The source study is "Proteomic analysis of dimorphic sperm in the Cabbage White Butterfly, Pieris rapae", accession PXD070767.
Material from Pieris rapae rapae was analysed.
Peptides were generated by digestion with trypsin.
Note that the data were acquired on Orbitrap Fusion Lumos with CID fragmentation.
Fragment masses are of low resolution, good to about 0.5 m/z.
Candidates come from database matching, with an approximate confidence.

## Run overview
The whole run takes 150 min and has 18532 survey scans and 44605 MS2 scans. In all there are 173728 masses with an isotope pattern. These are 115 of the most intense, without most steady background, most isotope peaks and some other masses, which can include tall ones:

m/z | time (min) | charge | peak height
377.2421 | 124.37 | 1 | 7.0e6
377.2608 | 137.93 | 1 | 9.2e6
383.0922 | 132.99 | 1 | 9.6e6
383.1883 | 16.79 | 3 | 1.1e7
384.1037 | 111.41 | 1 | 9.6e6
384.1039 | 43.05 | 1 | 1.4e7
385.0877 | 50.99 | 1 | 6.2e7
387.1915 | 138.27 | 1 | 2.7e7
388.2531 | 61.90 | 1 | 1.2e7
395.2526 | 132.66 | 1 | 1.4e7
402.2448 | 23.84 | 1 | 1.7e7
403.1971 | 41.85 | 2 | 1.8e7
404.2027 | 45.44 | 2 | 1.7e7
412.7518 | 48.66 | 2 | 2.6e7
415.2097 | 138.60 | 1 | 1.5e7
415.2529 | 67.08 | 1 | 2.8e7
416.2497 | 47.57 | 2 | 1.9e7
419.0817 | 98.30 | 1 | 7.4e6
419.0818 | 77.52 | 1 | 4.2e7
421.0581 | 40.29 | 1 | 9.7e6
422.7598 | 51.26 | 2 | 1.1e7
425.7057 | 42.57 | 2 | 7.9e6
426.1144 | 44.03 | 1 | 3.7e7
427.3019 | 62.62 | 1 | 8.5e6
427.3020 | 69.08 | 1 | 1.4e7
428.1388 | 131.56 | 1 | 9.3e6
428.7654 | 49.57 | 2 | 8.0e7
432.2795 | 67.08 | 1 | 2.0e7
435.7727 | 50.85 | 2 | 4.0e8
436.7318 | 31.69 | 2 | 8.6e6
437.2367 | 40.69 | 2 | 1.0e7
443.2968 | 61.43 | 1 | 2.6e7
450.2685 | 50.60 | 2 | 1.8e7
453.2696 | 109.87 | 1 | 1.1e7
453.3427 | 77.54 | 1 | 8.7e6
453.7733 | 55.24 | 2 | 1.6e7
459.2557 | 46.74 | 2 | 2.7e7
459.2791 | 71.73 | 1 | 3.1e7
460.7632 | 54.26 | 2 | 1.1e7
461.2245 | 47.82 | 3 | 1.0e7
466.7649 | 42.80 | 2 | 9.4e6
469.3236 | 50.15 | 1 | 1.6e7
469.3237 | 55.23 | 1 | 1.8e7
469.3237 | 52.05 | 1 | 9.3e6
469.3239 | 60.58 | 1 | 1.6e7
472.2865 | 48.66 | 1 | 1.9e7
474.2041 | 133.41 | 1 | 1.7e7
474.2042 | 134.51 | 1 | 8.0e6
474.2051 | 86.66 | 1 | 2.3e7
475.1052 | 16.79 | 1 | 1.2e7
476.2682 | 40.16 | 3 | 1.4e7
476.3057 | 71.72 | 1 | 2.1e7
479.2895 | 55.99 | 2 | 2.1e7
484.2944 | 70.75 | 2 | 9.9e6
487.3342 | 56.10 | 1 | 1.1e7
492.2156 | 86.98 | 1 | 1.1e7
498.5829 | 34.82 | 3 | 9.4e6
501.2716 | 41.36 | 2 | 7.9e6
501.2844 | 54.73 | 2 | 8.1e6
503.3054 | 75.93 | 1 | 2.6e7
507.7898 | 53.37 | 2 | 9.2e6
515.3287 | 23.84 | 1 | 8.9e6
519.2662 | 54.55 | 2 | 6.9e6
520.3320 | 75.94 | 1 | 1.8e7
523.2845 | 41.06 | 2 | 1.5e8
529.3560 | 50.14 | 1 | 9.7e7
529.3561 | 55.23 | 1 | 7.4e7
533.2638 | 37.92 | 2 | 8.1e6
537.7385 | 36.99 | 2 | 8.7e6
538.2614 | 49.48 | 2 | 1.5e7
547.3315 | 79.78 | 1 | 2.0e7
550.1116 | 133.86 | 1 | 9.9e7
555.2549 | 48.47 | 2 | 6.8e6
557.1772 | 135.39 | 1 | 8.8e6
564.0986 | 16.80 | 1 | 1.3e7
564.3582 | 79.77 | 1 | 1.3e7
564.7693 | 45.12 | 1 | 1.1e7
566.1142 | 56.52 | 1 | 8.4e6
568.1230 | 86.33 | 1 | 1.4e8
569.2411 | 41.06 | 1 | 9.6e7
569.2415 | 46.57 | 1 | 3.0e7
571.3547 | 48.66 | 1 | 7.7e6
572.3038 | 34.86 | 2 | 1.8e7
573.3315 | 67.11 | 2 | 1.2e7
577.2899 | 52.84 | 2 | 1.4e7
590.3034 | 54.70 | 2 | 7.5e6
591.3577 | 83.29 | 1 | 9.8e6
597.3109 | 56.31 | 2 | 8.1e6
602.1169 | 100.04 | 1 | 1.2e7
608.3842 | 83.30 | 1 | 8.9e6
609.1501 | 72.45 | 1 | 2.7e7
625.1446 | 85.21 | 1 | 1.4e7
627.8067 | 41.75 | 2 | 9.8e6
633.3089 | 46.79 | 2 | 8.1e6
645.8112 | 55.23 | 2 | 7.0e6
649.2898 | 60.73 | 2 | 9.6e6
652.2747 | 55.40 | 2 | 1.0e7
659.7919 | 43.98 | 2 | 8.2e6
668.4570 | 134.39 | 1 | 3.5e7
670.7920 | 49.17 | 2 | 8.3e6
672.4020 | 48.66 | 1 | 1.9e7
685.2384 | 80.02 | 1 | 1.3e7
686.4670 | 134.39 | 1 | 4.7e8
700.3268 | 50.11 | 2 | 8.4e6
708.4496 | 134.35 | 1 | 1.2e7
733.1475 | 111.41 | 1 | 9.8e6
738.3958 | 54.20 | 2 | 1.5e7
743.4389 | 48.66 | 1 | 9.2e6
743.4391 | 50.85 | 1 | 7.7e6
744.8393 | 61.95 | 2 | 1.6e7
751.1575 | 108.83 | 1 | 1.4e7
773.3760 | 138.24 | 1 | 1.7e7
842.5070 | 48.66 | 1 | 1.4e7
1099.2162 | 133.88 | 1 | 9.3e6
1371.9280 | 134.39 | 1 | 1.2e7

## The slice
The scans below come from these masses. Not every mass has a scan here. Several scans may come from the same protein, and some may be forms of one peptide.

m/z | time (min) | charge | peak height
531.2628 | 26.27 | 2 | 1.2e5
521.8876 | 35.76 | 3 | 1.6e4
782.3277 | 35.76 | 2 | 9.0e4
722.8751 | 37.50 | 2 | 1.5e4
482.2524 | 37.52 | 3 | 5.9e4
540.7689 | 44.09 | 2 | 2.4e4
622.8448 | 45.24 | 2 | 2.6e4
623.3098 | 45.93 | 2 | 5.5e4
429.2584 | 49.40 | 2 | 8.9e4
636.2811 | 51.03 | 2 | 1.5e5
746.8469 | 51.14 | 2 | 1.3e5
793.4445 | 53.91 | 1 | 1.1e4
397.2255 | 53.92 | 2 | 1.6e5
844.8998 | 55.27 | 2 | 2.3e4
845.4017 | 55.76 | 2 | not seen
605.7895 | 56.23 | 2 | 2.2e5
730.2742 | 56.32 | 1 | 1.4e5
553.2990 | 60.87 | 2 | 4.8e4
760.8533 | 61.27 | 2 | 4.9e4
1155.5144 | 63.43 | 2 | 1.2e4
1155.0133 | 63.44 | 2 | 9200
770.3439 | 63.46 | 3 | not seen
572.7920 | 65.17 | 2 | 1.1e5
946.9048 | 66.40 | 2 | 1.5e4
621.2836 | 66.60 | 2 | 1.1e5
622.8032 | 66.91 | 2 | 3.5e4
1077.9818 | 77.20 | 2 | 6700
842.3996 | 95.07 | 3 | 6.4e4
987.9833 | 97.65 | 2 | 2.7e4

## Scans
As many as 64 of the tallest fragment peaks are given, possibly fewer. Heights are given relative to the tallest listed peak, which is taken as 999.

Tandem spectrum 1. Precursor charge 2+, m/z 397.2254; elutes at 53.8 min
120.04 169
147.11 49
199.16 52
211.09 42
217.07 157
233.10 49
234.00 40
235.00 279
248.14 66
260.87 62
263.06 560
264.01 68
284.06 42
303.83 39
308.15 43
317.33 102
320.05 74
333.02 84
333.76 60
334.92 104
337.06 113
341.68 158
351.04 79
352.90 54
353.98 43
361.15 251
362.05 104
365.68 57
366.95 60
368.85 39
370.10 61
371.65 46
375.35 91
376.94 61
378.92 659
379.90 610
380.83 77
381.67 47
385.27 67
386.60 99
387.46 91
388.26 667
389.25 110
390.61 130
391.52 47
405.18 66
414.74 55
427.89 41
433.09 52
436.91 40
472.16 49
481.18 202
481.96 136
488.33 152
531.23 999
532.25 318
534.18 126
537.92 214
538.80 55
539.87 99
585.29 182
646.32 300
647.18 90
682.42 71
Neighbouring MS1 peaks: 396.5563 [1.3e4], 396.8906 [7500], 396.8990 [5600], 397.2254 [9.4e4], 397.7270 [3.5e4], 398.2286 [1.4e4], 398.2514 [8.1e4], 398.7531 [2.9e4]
Top hit: FDGILTK, 0.95
Source protein: Succinate dehydrogenase [ubiquinone] iron-sulfur subunit, mitochondrial (PIBRA_LOCUS11096, A0A9P0XHC4, Pieris brassicae)
Annotation: y1 at 147.11; y2 at 248.14; y3 at 361.15; y5 at 531.23; y6 at 646.32; b2 at 263.06; b3 at 320.05; b4 at 433.09; a2 at 235.00; parent-H2O++ at 388.26; y5 13C at 532.25

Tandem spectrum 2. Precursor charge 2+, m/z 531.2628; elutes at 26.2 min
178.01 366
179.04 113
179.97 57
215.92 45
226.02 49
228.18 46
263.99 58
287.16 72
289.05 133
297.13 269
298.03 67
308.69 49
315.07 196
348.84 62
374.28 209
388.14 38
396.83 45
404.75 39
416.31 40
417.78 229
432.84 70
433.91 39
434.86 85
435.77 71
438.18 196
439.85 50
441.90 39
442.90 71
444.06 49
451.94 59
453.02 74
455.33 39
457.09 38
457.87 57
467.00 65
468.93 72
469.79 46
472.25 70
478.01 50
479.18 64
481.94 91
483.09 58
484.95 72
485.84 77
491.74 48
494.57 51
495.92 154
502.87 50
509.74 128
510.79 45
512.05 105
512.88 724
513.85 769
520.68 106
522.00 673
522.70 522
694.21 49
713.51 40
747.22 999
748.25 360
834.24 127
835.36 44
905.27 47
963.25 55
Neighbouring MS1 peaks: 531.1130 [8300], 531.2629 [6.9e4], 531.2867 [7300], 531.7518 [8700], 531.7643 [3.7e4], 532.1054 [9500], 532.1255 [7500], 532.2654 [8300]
Top hit: VGASPETASSR, 0.90
Source protein: Uncharacterized protein (PIBRA_LOCUS9956, A0A9P0TRI4, Pieris brassicae)
Annotation: y7 at 747.22; y7++ at 374.28; y8 at 834.24; y8++ at 417.78; y9 at 905.27; y10++ at 481.94; b3 at 228.18; b4 at 315.07; b4-H2O at 297.13; a4 at 287.16; parent-H2O++ at 522.00; y7 13C at 748.25; y8 13C at 835.36

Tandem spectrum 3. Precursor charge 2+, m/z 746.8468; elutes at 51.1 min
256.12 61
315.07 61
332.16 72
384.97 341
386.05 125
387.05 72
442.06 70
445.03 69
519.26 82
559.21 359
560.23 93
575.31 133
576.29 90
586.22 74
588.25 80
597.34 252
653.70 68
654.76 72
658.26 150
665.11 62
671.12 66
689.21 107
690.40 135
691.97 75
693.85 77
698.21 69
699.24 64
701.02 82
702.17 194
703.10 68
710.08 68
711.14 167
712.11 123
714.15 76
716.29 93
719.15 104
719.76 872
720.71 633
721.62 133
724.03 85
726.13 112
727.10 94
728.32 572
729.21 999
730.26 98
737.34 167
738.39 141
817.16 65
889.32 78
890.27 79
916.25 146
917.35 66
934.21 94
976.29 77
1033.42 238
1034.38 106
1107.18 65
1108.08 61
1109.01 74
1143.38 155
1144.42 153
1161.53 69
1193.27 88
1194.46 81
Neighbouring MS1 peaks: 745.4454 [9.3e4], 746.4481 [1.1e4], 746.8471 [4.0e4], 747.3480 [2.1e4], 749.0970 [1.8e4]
Top hit: EGIC(+57.02)GSC(+57.02)AVNLQGK, 0.99
Source protein: Succinate dehydrogenase [ubiquinone] iron-sulfur subunit, mitochondrial (PIBRA_LOCUS11096, A0A9P0XHC4, Pieris brassicae)
Annotation: y3 at 332.16; y5 at 559.21; y6 at 658.26; y7 at 729.21; y8 at 889.32; y9 at 976.29; y10 at 1033.42; y11 at 1193.27; y11++ at 597.34; y12++ at 653.70; b9 at 934.21; b11 at 1161.53; y3-NH3 at 315.07; b4-H2O at 442.06; b6-H2O at 586.22; b8-H2O at 817.16; b9-H2O at 916.25; b11-H2O at 1143.38; y5 13C at 560.23; y7 13C at 730.26; b9-H2O 13C at 917.35; y10 13C at 1034.38; y11 13C at 1194.46

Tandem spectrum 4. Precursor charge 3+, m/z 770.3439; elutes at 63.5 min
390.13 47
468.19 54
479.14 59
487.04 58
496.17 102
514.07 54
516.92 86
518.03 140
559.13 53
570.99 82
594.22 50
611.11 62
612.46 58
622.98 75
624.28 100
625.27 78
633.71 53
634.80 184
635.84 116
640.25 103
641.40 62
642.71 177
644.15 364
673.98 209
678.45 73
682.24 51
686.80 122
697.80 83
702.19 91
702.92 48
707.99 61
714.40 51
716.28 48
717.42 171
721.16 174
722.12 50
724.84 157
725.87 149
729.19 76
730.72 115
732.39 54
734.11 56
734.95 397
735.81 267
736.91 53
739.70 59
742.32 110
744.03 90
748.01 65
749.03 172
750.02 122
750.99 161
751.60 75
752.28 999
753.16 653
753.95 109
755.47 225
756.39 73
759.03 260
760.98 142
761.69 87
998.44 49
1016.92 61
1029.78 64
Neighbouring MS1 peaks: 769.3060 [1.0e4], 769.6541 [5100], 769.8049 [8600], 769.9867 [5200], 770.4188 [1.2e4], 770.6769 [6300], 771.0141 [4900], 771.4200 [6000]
Top hit: SIDENQIYTQQEYTEYER, 0.90
Source protein: EF-hand domain-containing protein (PIBRA_LOCUS14027, A0A9P0TZ26, Pieris brassicae)
Annotation: y10++ at 673.98; y11++ at 755.47

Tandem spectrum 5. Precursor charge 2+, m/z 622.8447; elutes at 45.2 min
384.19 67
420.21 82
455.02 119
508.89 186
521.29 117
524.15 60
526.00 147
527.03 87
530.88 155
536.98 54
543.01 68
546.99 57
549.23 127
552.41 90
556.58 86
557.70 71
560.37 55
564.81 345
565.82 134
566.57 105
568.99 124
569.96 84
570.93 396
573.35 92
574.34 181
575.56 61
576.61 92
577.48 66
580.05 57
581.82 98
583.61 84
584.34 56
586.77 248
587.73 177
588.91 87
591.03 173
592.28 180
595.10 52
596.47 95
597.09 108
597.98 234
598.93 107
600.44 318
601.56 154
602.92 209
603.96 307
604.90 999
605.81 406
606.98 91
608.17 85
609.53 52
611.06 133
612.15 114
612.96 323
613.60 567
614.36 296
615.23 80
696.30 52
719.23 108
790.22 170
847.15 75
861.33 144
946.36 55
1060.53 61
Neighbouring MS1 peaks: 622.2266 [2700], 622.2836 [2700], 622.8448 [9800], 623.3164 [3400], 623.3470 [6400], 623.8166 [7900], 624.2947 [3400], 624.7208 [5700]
Top hit: LAAGAAAVAETTAK, 0.99
Source protein: Dynein axonemal heavy chain 7 (PIBRA_LOCUS3289, A0A9P0X5N8, Pieris brassicae)
Annotation: y4 at 420.21; y5 at 549.23; y7 at 719.23; y8 at 790.22; y9 at 861.33; y12 at 1060.53; y12++ at 530.88; b5 at 384.19; b6 at 455.02; b7 at 526.00; b9 at 696.30; parent-H2O++ at 613.60

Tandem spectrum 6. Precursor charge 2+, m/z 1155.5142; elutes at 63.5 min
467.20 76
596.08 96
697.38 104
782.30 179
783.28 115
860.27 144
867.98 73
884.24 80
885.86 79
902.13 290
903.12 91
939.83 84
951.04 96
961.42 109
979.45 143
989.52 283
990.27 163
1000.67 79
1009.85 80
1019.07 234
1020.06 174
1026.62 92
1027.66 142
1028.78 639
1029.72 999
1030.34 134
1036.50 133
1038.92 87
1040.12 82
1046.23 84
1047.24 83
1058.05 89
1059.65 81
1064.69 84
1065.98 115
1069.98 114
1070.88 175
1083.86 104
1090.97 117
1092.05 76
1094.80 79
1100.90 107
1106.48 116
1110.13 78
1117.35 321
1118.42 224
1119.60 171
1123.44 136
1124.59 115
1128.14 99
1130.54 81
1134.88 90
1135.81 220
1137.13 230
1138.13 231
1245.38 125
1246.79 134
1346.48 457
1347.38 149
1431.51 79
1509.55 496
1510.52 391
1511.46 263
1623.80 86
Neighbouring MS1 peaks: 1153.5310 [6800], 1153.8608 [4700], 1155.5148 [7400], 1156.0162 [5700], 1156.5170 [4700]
Top hit: SIDENQIYTQQEYTEYER isolated at M+1, 0.99
Source protein: EF-hand domain-containing protein (PIBRA_LOCUS14027, A0A9P0TZ26, Pieris brassicae)
Annotation: y3 at 467.20; y4 at 596.08; y6 at 860.27; y8 at 1117.35; y9 at 1245.38; y10 at 1346.48; y11 at 1509.55; b7-H2O at 782.30; b12-H2O at 1431.51; y8 13C at 1118.42; y10 13C at 1347.38; y11 13C at 1510.52

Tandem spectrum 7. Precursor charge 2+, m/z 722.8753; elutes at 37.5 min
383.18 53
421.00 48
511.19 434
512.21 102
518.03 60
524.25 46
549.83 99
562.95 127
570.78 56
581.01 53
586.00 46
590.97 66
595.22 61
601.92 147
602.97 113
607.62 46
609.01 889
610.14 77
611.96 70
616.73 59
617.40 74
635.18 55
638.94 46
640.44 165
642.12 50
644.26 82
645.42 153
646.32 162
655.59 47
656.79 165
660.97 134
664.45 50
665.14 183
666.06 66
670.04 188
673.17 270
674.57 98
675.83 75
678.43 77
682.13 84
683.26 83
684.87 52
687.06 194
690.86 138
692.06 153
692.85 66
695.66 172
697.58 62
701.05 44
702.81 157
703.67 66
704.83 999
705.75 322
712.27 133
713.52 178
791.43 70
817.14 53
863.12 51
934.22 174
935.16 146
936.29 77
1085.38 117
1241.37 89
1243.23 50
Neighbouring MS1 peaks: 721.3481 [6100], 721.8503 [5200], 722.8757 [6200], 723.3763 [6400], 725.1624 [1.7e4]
Top hit: AKC(+57.02)ETSSAVPPLGK, 0.90
Source protein: Uncharacterized protein (PIBRA_LOCUS9956, A0A9P0TRI4, Pieris brassicae)
Annotation: y5 at 511.19; y11 at 1085.38; b9 at 934.22; b12 at 1241.37; b8-H2O at 817.14; parent-H2O++ at 713.52; y5 13C at 512.21

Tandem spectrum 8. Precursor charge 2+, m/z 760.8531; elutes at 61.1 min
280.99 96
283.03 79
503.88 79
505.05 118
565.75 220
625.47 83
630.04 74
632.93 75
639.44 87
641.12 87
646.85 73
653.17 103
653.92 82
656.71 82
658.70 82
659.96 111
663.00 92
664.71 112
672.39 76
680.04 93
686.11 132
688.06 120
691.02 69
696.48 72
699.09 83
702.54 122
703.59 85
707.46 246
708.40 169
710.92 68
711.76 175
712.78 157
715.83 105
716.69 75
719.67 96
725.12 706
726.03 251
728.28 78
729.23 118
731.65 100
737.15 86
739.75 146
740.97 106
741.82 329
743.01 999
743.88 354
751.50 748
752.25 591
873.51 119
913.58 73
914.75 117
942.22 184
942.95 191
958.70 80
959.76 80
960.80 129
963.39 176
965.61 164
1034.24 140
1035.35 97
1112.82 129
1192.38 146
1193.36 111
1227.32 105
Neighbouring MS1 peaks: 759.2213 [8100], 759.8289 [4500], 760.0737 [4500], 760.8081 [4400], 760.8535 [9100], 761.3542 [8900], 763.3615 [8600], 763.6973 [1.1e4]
Top hit: GSALGTANYNYDFK, 0.85
Source protein: Juvenile hormone binding protein (PIBRA_LOCUS13651, A0A9P0TU44, Pieris brassicae)
Annotation: y5 at 686.11; y7 at 963.39; y8 at 1034.24; y10 at 1192.38; y11++ at 653.17; b8 at 672.39; b12 at 1227.32; parent-H2O++ at 751.50; y8 13C at 1035.35; y10 13C at 1193.36

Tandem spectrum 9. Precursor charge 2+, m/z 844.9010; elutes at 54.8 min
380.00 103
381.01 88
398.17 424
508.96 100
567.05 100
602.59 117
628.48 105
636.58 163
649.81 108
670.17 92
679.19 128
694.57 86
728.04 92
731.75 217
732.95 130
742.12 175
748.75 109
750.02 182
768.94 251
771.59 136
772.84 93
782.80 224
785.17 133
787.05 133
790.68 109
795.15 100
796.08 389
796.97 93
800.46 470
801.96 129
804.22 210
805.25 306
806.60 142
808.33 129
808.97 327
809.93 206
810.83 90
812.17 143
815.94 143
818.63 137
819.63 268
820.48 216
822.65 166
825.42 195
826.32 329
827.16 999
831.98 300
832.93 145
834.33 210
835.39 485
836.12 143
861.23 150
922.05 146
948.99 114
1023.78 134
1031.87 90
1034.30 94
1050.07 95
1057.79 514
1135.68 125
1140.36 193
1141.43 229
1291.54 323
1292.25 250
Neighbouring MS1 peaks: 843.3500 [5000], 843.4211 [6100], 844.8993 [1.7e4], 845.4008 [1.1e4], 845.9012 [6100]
Top hit: none found

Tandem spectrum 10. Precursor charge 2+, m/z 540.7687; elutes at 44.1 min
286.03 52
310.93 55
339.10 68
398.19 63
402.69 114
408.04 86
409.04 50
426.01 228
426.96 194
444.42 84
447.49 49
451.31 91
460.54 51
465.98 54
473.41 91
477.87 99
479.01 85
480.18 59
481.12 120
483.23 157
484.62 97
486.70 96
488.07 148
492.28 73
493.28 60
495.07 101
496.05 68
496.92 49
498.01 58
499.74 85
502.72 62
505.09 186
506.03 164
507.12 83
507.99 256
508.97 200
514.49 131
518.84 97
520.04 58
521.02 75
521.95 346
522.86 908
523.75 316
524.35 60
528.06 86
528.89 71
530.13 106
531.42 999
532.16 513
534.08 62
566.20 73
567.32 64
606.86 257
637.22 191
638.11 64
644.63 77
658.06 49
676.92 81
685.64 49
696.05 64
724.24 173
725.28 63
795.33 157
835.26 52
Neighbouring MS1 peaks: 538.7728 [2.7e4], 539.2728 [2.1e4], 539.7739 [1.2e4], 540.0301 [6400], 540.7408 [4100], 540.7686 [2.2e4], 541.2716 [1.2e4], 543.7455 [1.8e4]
Top hit: EGVASAANSFK, 0.90
Source protein: Aconitate hydratase, mitochondrial (PMACD_LOCUS8637, A0A821TAU7, Pieris macdunnoughi)
Annotation: y4 at 495.07; y5 at 566.20; y6 at 637.22; y7 at 724.24; y8 at 795.33; b3 at 286.03; b4-H2O at 339.10; b5-H2O at 426.01; parent-H2O++ at 531.42; y6 13C at 638.11; y7 13C at 725.28

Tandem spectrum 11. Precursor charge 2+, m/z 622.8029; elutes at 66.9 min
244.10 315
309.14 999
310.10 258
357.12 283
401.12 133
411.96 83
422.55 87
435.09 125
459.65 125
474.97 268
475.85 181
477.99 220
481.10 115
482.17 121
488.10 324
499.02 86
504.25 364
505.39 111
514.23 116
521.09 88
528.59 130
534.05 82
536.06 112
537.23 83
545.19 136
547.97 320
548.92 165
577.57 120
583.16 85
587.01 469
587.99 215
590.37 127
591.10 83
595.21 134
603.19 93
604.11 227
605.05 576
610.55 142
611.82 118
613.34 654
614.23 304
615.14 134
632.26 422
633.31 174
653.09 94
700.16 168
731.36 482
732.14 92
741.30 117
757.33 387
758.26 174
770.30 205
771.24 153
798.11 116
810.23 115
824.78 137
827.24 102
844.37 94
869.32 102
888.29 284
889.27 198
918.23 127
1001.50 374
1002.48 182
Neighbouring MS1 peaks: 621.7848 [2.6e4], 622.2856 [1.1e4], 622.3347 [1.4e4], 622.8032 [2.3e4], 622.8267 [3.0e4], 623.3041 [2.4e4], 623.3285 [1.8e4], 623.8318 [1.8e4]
Top hit: NELMGPMLDPK, 0.65 or NEIMGPMLDPK, 0.35
The I/L forms fit the peaks equally well.
Source protein: Uncharacterized protein (PIBRA_LOCUS9956, A0A9P0TRI4, Pieris brassicae)
Annotation (first sequence): y5 at 603.19; y6 at 700.16; y7 at 757.33; y8 at 888.29; y9 at 1001.50; b3 at 357.12; b4 at 488.10; b5 at 545.19; b8-NH3 at 869.32; y2 or b2 at 244.10; parent-H2O++ at 613.34; y7 13C at 758.26; y8 13C at 889.27; y9 13C at 1002.48

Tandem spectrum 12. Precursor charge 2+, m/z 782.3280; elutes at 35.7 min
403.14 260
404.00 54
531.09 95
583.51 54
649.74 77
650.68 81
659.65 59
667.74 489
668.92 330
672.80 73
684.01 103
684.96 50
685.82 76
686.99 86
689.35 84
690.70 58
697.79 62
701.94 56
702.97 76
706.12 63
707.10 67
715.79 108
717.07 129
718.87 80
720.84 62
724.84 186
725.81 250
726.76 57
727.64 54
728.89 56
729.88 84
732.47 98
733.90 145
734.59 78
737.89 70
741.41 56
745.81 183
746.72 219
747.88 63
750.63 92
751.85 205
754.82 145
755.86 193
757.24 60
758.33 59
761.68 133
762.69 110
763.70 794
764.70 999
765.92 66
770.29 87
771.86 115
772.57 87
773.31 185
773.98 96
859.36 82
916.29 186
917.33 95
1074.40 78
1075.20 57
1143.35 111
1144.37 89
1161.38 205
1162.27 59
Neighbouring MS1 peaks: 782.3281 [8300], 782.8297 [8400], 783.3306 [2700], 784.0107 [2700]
Top hit: ASDESGTGPC(+57.02)AQPMR, 0.99
Source protein: Uncharacterized protein (PIBRA_LOCUS9956, A0A9P0TRI4, Pieris brassicae)
Annotation: y4 at 531.09; y7 at 859.36; y8 at 916.29; y10 at 1074.40; y14++ at 746.72; y3 or b4 at 403.14; b12-H2O or y11-H2O at 1143.35; y11 or b12 at 1161.38; parent-H2O++ at 773.31; y8 13C at 917.33

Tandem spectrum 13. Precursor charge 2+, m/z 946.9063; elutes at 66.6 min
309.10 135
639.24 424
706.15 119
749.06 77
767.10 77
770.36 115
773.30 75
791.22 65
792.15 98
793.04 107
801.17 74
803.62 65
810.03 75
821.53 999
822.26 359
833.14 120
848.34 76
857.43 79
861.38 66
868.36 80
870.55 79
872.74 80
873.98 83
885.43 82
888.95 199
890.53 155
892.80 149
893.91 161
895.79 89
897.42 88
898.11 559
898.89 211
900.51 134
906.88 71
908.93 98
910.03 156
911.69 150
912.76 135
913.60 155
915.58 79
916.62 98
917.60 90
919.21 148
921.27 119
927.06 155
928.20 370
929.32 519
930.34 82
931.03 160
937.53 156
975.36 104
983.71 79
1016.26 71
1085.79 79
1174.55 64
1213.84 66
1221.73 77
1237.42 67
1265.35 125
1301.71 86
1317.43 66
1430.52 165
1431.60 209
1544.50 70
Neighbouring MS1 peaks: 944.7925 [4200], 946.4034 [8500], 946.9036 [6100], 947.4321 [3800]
Top hit: YSPNPTTMYMDGC(+57.02)LNK isolated at M+1, 0.40
Source protein: Tetraspanin (PIBRA_LOCUS11941, A0A9P0XI88, Pieris brassicae), if the peptide is right
Annotation: y6 at 706.15; y12 at 1430.52; y13 at 1544.50; y14++ at 821.53; b11 at 1301.71; parent-H2O++ at 937.53

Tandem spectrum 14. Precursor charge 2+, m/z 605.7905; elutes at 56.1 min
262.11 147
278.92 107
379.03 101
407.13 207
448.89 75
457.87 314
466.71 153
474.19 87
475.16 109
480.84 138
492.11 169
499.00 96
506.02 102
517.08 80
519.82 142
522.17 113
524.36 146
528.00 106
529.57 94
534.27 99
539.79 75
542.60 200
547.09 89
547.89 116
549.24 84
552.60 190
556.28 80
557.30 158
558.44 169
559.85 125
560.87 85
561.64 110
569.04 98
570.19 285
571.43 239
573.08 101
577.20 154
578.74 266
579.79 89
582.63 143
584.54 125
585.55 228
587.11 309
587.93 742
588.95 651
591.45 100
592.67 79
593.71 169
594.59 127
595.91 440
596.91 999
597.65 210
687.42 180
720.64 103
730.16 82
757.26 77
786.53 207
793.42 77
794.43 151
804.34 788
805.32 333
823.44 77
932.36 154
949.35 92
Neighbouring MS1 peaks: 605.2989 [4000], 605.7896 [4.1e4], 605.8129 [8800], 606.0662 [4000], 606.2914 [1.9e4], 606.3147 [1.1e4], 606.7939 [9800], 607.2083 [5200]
Top hit: YDQPNAFLDK, 0.98
Source protein: Uncharacterized protein (PIBRA_LOCUS9956, A0A9P0TRI4, Pieris brassicae)
Annotation: y2 at 262.11; y4 at 522.17; y7 at 804.34; y8++ at 466.71; y9++ at 524.36; b2 at 278.92; b3 at 407.13; b8 at 949.35; y8-H2O++ at 457.87; a3 at 379.03; y8 or b8-NH3 at 932.36; parent-H2O++ at 596.91; y7 13C at 805.32

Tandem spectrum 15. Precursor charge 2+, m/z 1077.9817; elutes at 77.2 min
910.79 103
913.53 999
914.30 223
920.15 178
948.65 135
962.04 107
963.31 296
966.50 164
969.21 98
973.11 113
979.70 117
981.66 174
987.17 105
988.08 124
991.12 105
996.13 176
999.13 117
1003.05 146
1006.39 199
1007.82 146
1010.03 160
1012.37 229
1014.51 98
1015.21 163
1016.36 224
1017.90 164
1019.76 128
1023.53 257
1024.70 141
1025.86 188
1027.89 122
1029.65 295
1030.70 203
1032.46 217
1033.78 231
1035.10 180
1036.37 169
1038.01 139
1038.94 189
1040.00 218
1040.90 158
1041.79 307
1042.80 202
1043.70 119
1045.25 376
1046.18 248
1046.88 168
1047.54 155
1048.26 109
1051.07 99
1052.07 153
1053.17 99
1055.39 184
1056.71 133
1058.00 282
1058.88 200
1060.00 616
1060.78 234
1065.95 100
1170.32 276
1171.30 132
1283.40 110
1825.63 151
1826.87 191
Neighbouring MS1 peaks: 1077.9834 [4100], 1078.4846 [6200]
Top hit: AASVPWC(+57.02)VIGDENYGEGSSR isolated at M+1, 0.45
Source protein: Aconitate hydratase, mitochondrial (PMACD_LOCUS8637, A0A821TAU7, Pieris macdunnoughi), if the peptide is right
Annotation: y11 at 1170.32; y12 at 1283.40; y16 at 1825.63; y16++ at 913.53; b9-H2O at 966.50; b10-H2O at 1023.53; y19++ or b10 at 1041.79; b10-H2O 13C at 1024.70; y11 13C at 1171.30

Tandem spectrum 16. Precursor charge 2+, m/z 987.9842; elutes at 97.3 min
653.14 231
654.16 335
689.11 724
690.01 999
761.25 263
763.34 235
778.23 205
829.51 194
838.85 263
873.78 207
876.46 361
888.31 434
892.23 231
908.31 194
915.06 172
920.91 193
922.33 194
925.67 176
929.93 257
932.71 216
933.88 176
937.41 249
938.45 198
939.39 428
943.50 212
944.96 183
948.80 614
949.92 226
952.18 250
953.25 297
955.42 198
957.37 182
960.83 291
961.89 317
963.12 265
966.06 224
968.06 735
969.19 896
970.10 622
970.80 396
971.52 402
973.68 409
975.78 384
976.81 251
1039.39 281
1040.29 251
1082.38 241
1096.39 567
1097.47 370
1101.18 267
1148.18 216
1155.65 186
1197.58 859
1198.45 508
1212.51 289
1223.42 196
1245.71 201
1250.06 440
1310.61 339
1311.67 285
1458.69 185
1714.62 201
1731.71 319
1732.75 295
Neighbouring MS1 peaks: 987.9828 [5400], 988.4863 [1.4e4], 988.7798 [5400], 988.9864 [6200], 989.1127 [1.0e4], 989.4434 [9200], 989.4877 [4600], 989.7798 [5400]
Top hit: MNANSFITGYLYNELPK, 0.50 or MNANSFITGYLYNEIPK, 0.50
The I/L forms fit the peaks equally well.
Source protein: Uncharacterized protein (PMACD_LOCUS13971, A0A821WY30, Pieris macdunnoughi)
Annotation (first sequence): y6 at 763.34; y7 at 876.46; y8 at 1039.39; y9 at 1096.39; y10 at 1197.58; y11 at 1310.61; y16++ at 922.33; b7 at 778.23; b11 at 1212.51; b15 at 1731.71; b7-NH3 at 761.25; b10-NH3 at 1082.38; b15-NH3 at 1714.62; a9 at 908.31; y9 13C at 1097.47; y10 13C at 1198.45; y11 13C at 1311.67; b15 13C at 1732.75

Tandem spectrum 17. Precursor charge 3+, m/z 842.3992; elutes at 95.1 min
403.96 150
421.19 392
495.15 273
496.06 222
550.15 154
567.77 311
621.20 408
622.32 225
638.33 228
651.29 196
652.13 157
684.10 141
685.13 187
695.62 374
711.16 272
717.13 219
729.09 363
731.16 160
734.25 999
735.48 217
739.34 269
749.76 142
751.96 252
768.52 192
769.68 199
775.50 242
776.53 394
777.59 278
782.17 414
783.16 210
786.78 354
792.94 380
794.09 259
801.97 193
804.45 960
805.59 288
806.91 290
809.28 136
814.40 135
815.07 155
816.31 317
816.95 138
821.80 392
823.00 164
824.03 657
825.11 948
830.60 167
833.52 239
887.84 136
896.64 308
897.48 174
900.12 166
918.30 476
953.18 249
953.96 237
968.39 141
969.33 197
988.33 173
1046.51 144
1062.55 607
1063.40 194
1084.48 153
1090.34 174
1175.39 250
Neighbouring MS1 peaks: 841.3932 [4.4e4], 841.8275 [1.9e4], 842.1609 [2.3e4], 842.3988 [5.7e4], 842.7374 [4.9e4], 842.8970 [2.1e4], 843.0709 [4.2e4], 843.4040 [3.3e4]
Top hit: NSPFTYDVVDNLGNAAIIAENC(+57.02)K, 0.45 or NSPFTYDVVDNIGNAAIIAENC(+57.02)K, 0.45
The I/L forms fit the peaks equally well.
Source protein: Uncharacterized protein (PMACD_LOCUS13971, A0A821WY30, Pieris macdunnoughi)
Annotation (first sequence): y3 at 421.19; y4 at 550.15; y5 at 621.20; y6 at 734.25; y8 at 918.30; y14++ at 751.96; b7 at 825.11; b15++ at 804.45; b17++ at 896.64; b18++ at 953.18; b19++ at 988.33

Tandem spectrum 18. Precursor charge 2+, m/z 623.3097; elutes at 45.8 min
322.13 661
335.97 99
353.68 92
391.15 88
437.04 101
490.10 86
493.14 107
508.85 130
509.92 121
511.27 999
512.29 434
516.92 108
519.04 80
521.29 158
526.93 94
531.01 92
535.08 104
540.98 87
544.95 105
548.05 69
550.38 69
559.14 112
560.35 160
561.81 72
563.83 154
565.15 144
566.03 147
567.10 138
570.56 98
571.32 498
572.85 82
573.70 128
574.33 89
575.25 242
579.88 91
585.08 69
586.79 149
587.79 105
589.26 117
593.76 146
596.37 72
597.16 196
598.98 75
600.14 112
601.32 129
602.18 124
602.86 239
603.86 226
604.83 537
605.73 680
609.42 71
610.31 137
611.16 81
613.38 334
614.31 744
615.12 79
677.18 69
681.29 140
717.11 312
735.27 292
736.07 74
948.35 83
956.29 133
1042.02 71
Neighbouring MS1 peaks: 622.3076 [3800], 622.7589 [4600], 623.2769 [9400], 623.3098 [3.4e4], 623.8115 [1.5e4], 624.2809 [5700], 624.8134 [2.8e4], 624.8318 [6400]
Top hit: C(+57.02)ETSSAVPPLGK, 0.99
Source protein: Uncharacterized protein (PIBRA_LOCUS9956, A0A9P0TRI4, Pieris brassicae)
Annotation: y5 at 511.27; y6 at 610.31; y7 at 681.29; b3 at 391.15; b5 at 565.15; b7 at 735.27; parent-H2O++ at 614.31; y5 13C at 512.29

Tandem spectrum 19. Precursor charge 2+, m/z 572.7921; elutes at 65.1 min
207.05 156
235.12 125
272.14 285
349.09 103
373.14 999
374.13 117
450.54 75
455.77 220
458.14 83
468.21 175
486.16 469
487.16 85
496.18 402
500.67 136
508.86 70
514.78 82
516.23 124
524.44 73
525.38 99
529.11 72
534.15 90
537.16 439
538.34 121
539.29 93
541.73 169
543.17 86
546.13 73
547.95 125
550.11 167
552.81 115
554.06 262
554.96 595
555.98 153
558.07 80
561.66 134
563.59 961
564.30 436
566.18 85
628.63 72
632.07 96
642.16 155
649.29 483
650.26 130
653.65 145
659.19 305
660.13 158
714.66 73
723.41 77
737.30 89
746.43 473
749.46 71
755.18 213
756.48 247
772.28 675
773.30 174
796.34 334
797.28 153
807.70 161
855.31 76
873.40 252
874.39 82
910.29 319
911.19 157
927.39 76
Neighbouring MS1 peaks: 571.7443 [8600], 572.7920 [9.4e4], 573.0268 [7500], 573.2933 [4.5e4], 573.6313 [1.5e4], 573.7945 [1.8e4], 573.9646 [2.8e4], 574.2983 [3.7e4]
Top hit: AYNFYITPR, 0.99
Source protein: Peptidase S1 domain-containing protein (PIBRA_LOCUS1390, A0A9P0SUI0, Pieris brassicae)
Annotation: y2 at 272.14; y3 at 373.14; y4 at 486.16; y5 at 649.29; y6 at 796.34; y7 at 910.29; y7++ at 455.77; y8++ at 537.16; b2 at 235.12; b3 at 349.09; b4 at 496.18; b5 at 659.19; b6 at 772.28; b7 at 873.40; b5-NH3 at 642.16; b6-NH3 at 755.18; b7-H2O at 855.31; a2 at 207.05; parent-H2O++ at 563.59; y3 13C at 374.13; y4 13C at 487.16; y5 13C at 650.26; b5 13C at 660.13; b6 13C at 773.30; y6 13C at 797.28; b7 13C at 874.39; y7 13C at 911.19

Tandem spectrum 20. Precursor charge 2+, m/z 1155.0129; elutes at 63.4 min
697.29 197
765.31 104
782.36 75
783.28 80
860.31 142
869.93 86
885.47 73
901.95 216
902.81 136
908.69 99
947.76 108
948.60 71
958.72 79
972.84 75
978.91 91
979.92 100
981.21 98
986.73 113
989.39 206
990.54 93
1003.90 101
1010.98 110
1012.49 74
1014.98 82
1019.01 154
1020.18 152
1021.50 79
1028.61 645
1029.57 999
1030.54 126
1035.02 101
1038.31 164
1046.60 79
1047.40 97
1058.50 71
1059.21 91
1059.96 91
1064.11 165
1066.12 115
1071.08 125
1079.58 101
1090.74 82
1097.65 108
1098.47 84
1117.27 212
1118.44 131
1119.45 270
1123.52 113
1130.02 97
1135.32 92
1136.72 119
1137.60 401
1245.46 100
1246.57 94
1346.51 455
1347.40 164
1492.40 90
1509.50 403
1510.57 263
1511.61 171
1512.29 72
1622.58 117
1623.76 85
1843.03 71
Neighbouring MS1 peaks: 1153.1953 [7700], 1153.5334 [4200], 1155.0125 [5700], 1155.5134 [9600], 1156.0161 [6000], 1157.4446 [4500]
Top hit: SIDENQIYTQQEYTEYER, 0.99
Source protein: EF-hand domain-containing protein (PIBRA_LOCUS14027, A0A9P0TZ26, Pieris brassicae)
Annotation: y5 at 697.29; y6 at 860.31; y7 at 989.39; y8 at 1117.27; y9 at 1245.46; y10 at 1346.51; y11 at 1509.50; y12 at 1622.58; b7-H2O at 782.36; b7-NH3 at 783.28; b9-NH3 at 1047.40; y7 13C at 990.54; y8 13C at 1118.44; y9 13C at 1246.57; y10 13C at 1347.40; y11 13C at 1510.57; y12 13C at 1623.76

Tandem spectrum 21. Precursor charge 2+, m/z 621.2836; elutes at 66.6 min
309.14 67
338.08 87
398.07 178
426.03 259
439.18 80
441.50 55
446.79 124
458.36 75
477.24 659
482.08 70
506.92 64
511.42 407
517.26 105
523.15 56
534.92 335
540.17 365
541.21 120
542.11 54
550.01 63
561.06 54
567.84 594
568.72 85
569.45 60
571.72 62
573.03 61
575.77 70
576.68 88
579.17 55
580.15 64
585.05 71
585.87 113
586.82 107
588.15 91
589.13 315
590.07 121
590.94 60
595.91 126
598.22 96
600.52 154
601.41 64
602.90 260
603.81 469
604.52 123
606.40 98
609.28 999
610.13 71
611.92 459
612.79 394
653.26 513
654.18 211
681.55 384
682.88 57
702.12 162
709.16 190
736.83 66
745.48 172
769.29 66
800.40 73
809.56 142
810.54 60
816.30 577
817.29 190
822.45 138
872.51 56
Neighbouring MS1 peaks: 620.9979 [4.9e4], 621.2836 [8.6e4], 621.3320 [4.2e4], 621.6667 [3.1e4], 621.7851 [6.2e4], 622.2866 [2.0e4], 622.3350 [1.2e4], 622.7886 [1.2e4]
Top hit: (+42.01)-MDHYLTTYR, 0.99
Source protein: Uncharacterized protein (PIBRA_LOCUS9956, A0A9P0TRI4, Pieris brassicae)
Annotation: y2 at 338.08; y3 at 439.18; y4 at 540.17; y5 at 653.26; y6 at 816.30; y7++ at 477.24; y8++ at 534.92; b3 at 426.03; b4 at 589.13; b5 at 702.12; y4-NH3 at 523.15; a3 at 398.07; parent-H2O++ at 611.92; y4 13C at 541.21; b4 13C at 590.07; y5 13C at 654.18; y6 13C at 817.29

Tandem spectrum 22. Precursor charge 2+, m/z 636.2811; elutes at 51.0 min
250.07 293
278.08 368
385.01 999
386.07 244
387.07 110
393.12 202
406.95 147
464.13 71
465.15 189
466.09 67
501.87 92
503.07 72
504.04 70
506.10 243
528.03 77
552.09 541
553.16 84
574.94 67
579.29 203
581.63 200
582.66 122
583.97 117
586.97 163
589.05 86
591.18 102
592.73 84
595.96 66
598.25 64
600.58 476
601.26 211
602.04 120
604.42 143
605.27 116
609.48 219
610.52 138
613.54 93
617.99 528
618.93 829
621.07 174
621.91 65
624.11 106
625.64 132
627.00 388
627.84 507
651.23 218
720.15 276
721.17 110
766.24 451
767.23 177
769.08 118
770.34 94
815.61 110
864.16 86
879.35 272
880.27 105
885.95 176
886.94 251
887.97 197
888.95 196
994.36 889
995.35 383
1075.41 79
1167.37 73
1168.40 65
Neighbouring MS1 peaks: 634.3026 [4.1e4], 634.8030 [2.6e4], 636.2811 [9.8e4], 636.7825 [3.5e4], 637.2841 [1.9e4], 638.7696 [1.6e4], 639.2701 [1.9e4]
Top hit: NYDLDVSTC(+57.02)GK, 0.99
Source protein: a variant or close relative of Succinate dehydrogenase [ubiquinone] iron-sulfur subunit, mitochondrial (PIBRA_LOCUS11096, A0A9P0XHC4, Pieris brassicae)
Annotation: y4 at 465.15; y5 at 552.09; y6 at 651.23; y7 at 766.24; y8 at 879.35; y9 at 994.36; y10++ at 579.29; b2 at 278.08; b3 at 393.12; b4 at 506.10; b5 at 621.07; b6 at 720.15; a2 at 250.07; parent-H2O++ at 627.00; y4 13C at 466.09; y5 13C at 553.16; b5 13C at 621.91; b6 13C at 721.17; y7 13C at 767.23; y8 13C at 880.27; y9 13C at 995.35

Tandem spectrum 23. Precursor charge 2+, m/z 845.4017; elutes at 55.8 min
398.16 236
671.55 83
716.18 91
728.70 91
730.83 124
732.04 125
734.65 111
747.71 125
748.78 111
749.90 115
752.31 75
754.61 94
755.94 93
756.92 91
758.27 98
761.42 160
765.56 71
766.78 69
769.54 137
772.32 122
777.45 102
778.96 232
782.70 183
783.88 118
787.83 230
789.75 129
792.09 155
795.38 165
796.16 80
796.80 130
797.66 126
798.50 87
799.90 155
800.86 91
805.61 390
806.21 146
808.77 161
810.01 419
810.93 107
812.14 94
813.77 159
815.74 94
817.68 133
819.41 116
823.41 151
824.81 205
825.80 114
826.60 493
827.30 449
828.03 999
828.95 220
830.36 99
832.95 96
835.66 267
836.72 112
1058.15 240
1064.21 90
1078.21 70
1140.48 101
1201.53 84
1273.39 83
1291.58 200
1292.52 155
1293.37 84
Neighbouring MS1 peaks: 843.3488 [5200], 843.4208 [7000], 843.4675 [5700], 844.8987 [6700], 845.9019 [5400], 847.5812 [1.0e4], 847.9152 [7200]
Top hit: unknown

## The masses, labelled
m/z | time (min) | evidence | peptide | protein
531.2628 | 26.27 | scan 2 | VGASPETASSR | Uncharacterized protein (A0A9P0TRI4)
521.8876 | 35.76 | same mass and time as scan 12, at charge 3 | ASDESGTGPC(+57.02)AQPMR | Uncharacterized protein (A0A9P0TRI4)
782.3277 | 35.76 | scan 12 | ASDESGTGPC(+57.02)AQPMR | Uncharacterized protein (A0A9P0TRI4)
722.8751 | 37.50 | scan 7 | AKC(+57.02)ETSSAVPPLGK | Uncharacterized protein (A0A9P0TRI4)
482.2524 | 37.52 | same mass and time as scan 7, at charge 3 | AKC(+57.02)ETSSAVPPLGK | Uncharacterized protein (A0A9P0TRI4)
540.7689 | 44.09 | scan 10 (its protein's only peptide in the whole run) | EGVASAANSFK | Aconitate hydratase, mitochondrial (A0A821TAU7) (rests on one peptide)
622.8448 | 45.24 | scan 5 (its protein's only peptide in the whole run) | LAAGAAAVAETTAK | Dynein axonemal heavy chain 7 (A0A9P0X5N8) (rests on one peptide)
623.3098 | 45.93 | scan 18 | C(+57.02)ETSSAVPPLGK | Uncharacterized protein (A0A9P0TRI4)
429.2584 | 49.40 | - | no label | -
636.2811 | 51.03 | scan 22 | NYDLDVSTC(+57.02)GK | a variant or close relative of Succinate dehydrogenase [ubiquinone] iron-sulfur subunit, mitochondrial (A0A9P0XHC4)
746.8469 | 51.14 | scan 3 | EGIC(+57.02)GSC(+57.02)AVNLQGK | Succinate dehydrogenase [ubiquinone] iron-sulfur subunit, mitochondrial (A0A9P0XHC4)
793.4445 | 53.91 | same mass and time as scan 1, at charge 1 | FDGILTK | Succinate dehydrogenase [ubiquinone] iron-sulfur subunit, mitochondrial (A0A9P0XHC4)
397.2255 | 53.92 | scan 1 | FDGILTK | Succinate dehydrogenase [ubiquinone] iron-sulfur subunit, mitochondrial (A0A9P0XHC4)
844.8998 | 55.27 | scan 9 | no label | -
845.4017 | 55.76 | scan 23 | no label | -
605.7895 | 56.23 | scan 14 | YDQPNAFLDK | Uncharacterized protein (A0A9P0TRI4)
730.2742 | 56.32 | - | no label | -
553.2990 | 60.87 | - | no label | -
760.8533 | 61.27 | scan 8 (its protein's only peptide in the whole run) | GSALGTANYNYDFK | Juvenile hormone binding protein (A0A9P0TU44) (rests on one peptide)
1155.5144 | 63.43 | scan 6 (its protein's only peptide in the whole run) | SIDENQIYTQQEYTEYER isolated at M+1 | EF-hand domain-containing protein (A0A9P0TZ26) (rests on one peptide)
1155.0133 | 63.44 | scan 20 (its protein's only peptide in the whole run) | SIDENQIYTQQEYTEYER | EF-hand domain-containing protein (A0A9P0TZ26) (rests on one peptide)
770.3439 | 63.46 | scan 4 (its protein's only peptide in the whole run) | SIDENQIYTQQEYTEYER | EF-hand domain-containing protein (A0A9P0TZ26) (rests on one peptide)
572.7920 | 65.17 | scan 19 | AYNFYITPR | Peptidase S1 domain-containing protein (A0A9P0SUI0)
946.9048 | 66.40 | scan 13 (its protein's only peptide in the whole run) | YSPNPTTMYMDGC(+57.02)LNK isolated at M+1 (only a guess) | Tetraspanin (A0A9P0XI88), if the peptide is right (rests on one peptide)
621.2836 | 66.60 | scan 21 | (+42.01)-MDHYLTTYR | Uncharacterized protein (A0A9P0TRI4)
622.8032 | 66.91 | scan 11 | NELMGPMLDPK (I or L uncertain) | Uncharacterized protein (A0A9P0TRI4)
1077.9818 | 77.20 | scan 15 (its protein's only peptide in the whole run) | AASVPWC(+57.02)VIGDENYGEGSSR isolated at M+1 (only a guess) | Aconitate hydratase, mitochondrial (A0A821TAU7), if the peptide is right (rests on one peptide)
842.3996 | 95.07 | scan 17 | NSPFTYDVVDNLGNAAIIAENC(+57.02)K (I or L uncertain) | Uncharacterized protein (A0A821WY30)
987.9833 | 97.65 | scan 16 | MNANSFITGYLYNELPK (I or L uncertain) | Uncharacterized protein (A0A821WY30)

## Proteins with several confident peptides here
- Scans 1, 3 and 22: 3 peptides of Succinate dehydrogenase [ubiquinone] iron-sulfur subunit, mitochondrial (PIBRA_LOCUS11096, A0A9P0XHC4, Pieris brassicae) or of its close relatives.
- Scans 2, 7, 11, 12, 14, 18 and 21: 7 peptides of Uncharacterized protein (PIBRA_LOCUS9956, A0A9P0TRI4, Pieris brassicae). These scans cover residues 1-9, 75-85, 91-111, 163-177 and 209-222 of its 244 residues.
- Scans 16 and 17: 2 peptides of Uncharacterized protein (PMACD_LOCUS13971, A0A821WY30, Pieris macdunnoughi). These scans cover residues 150-172 and 421-437 of its 536 residues.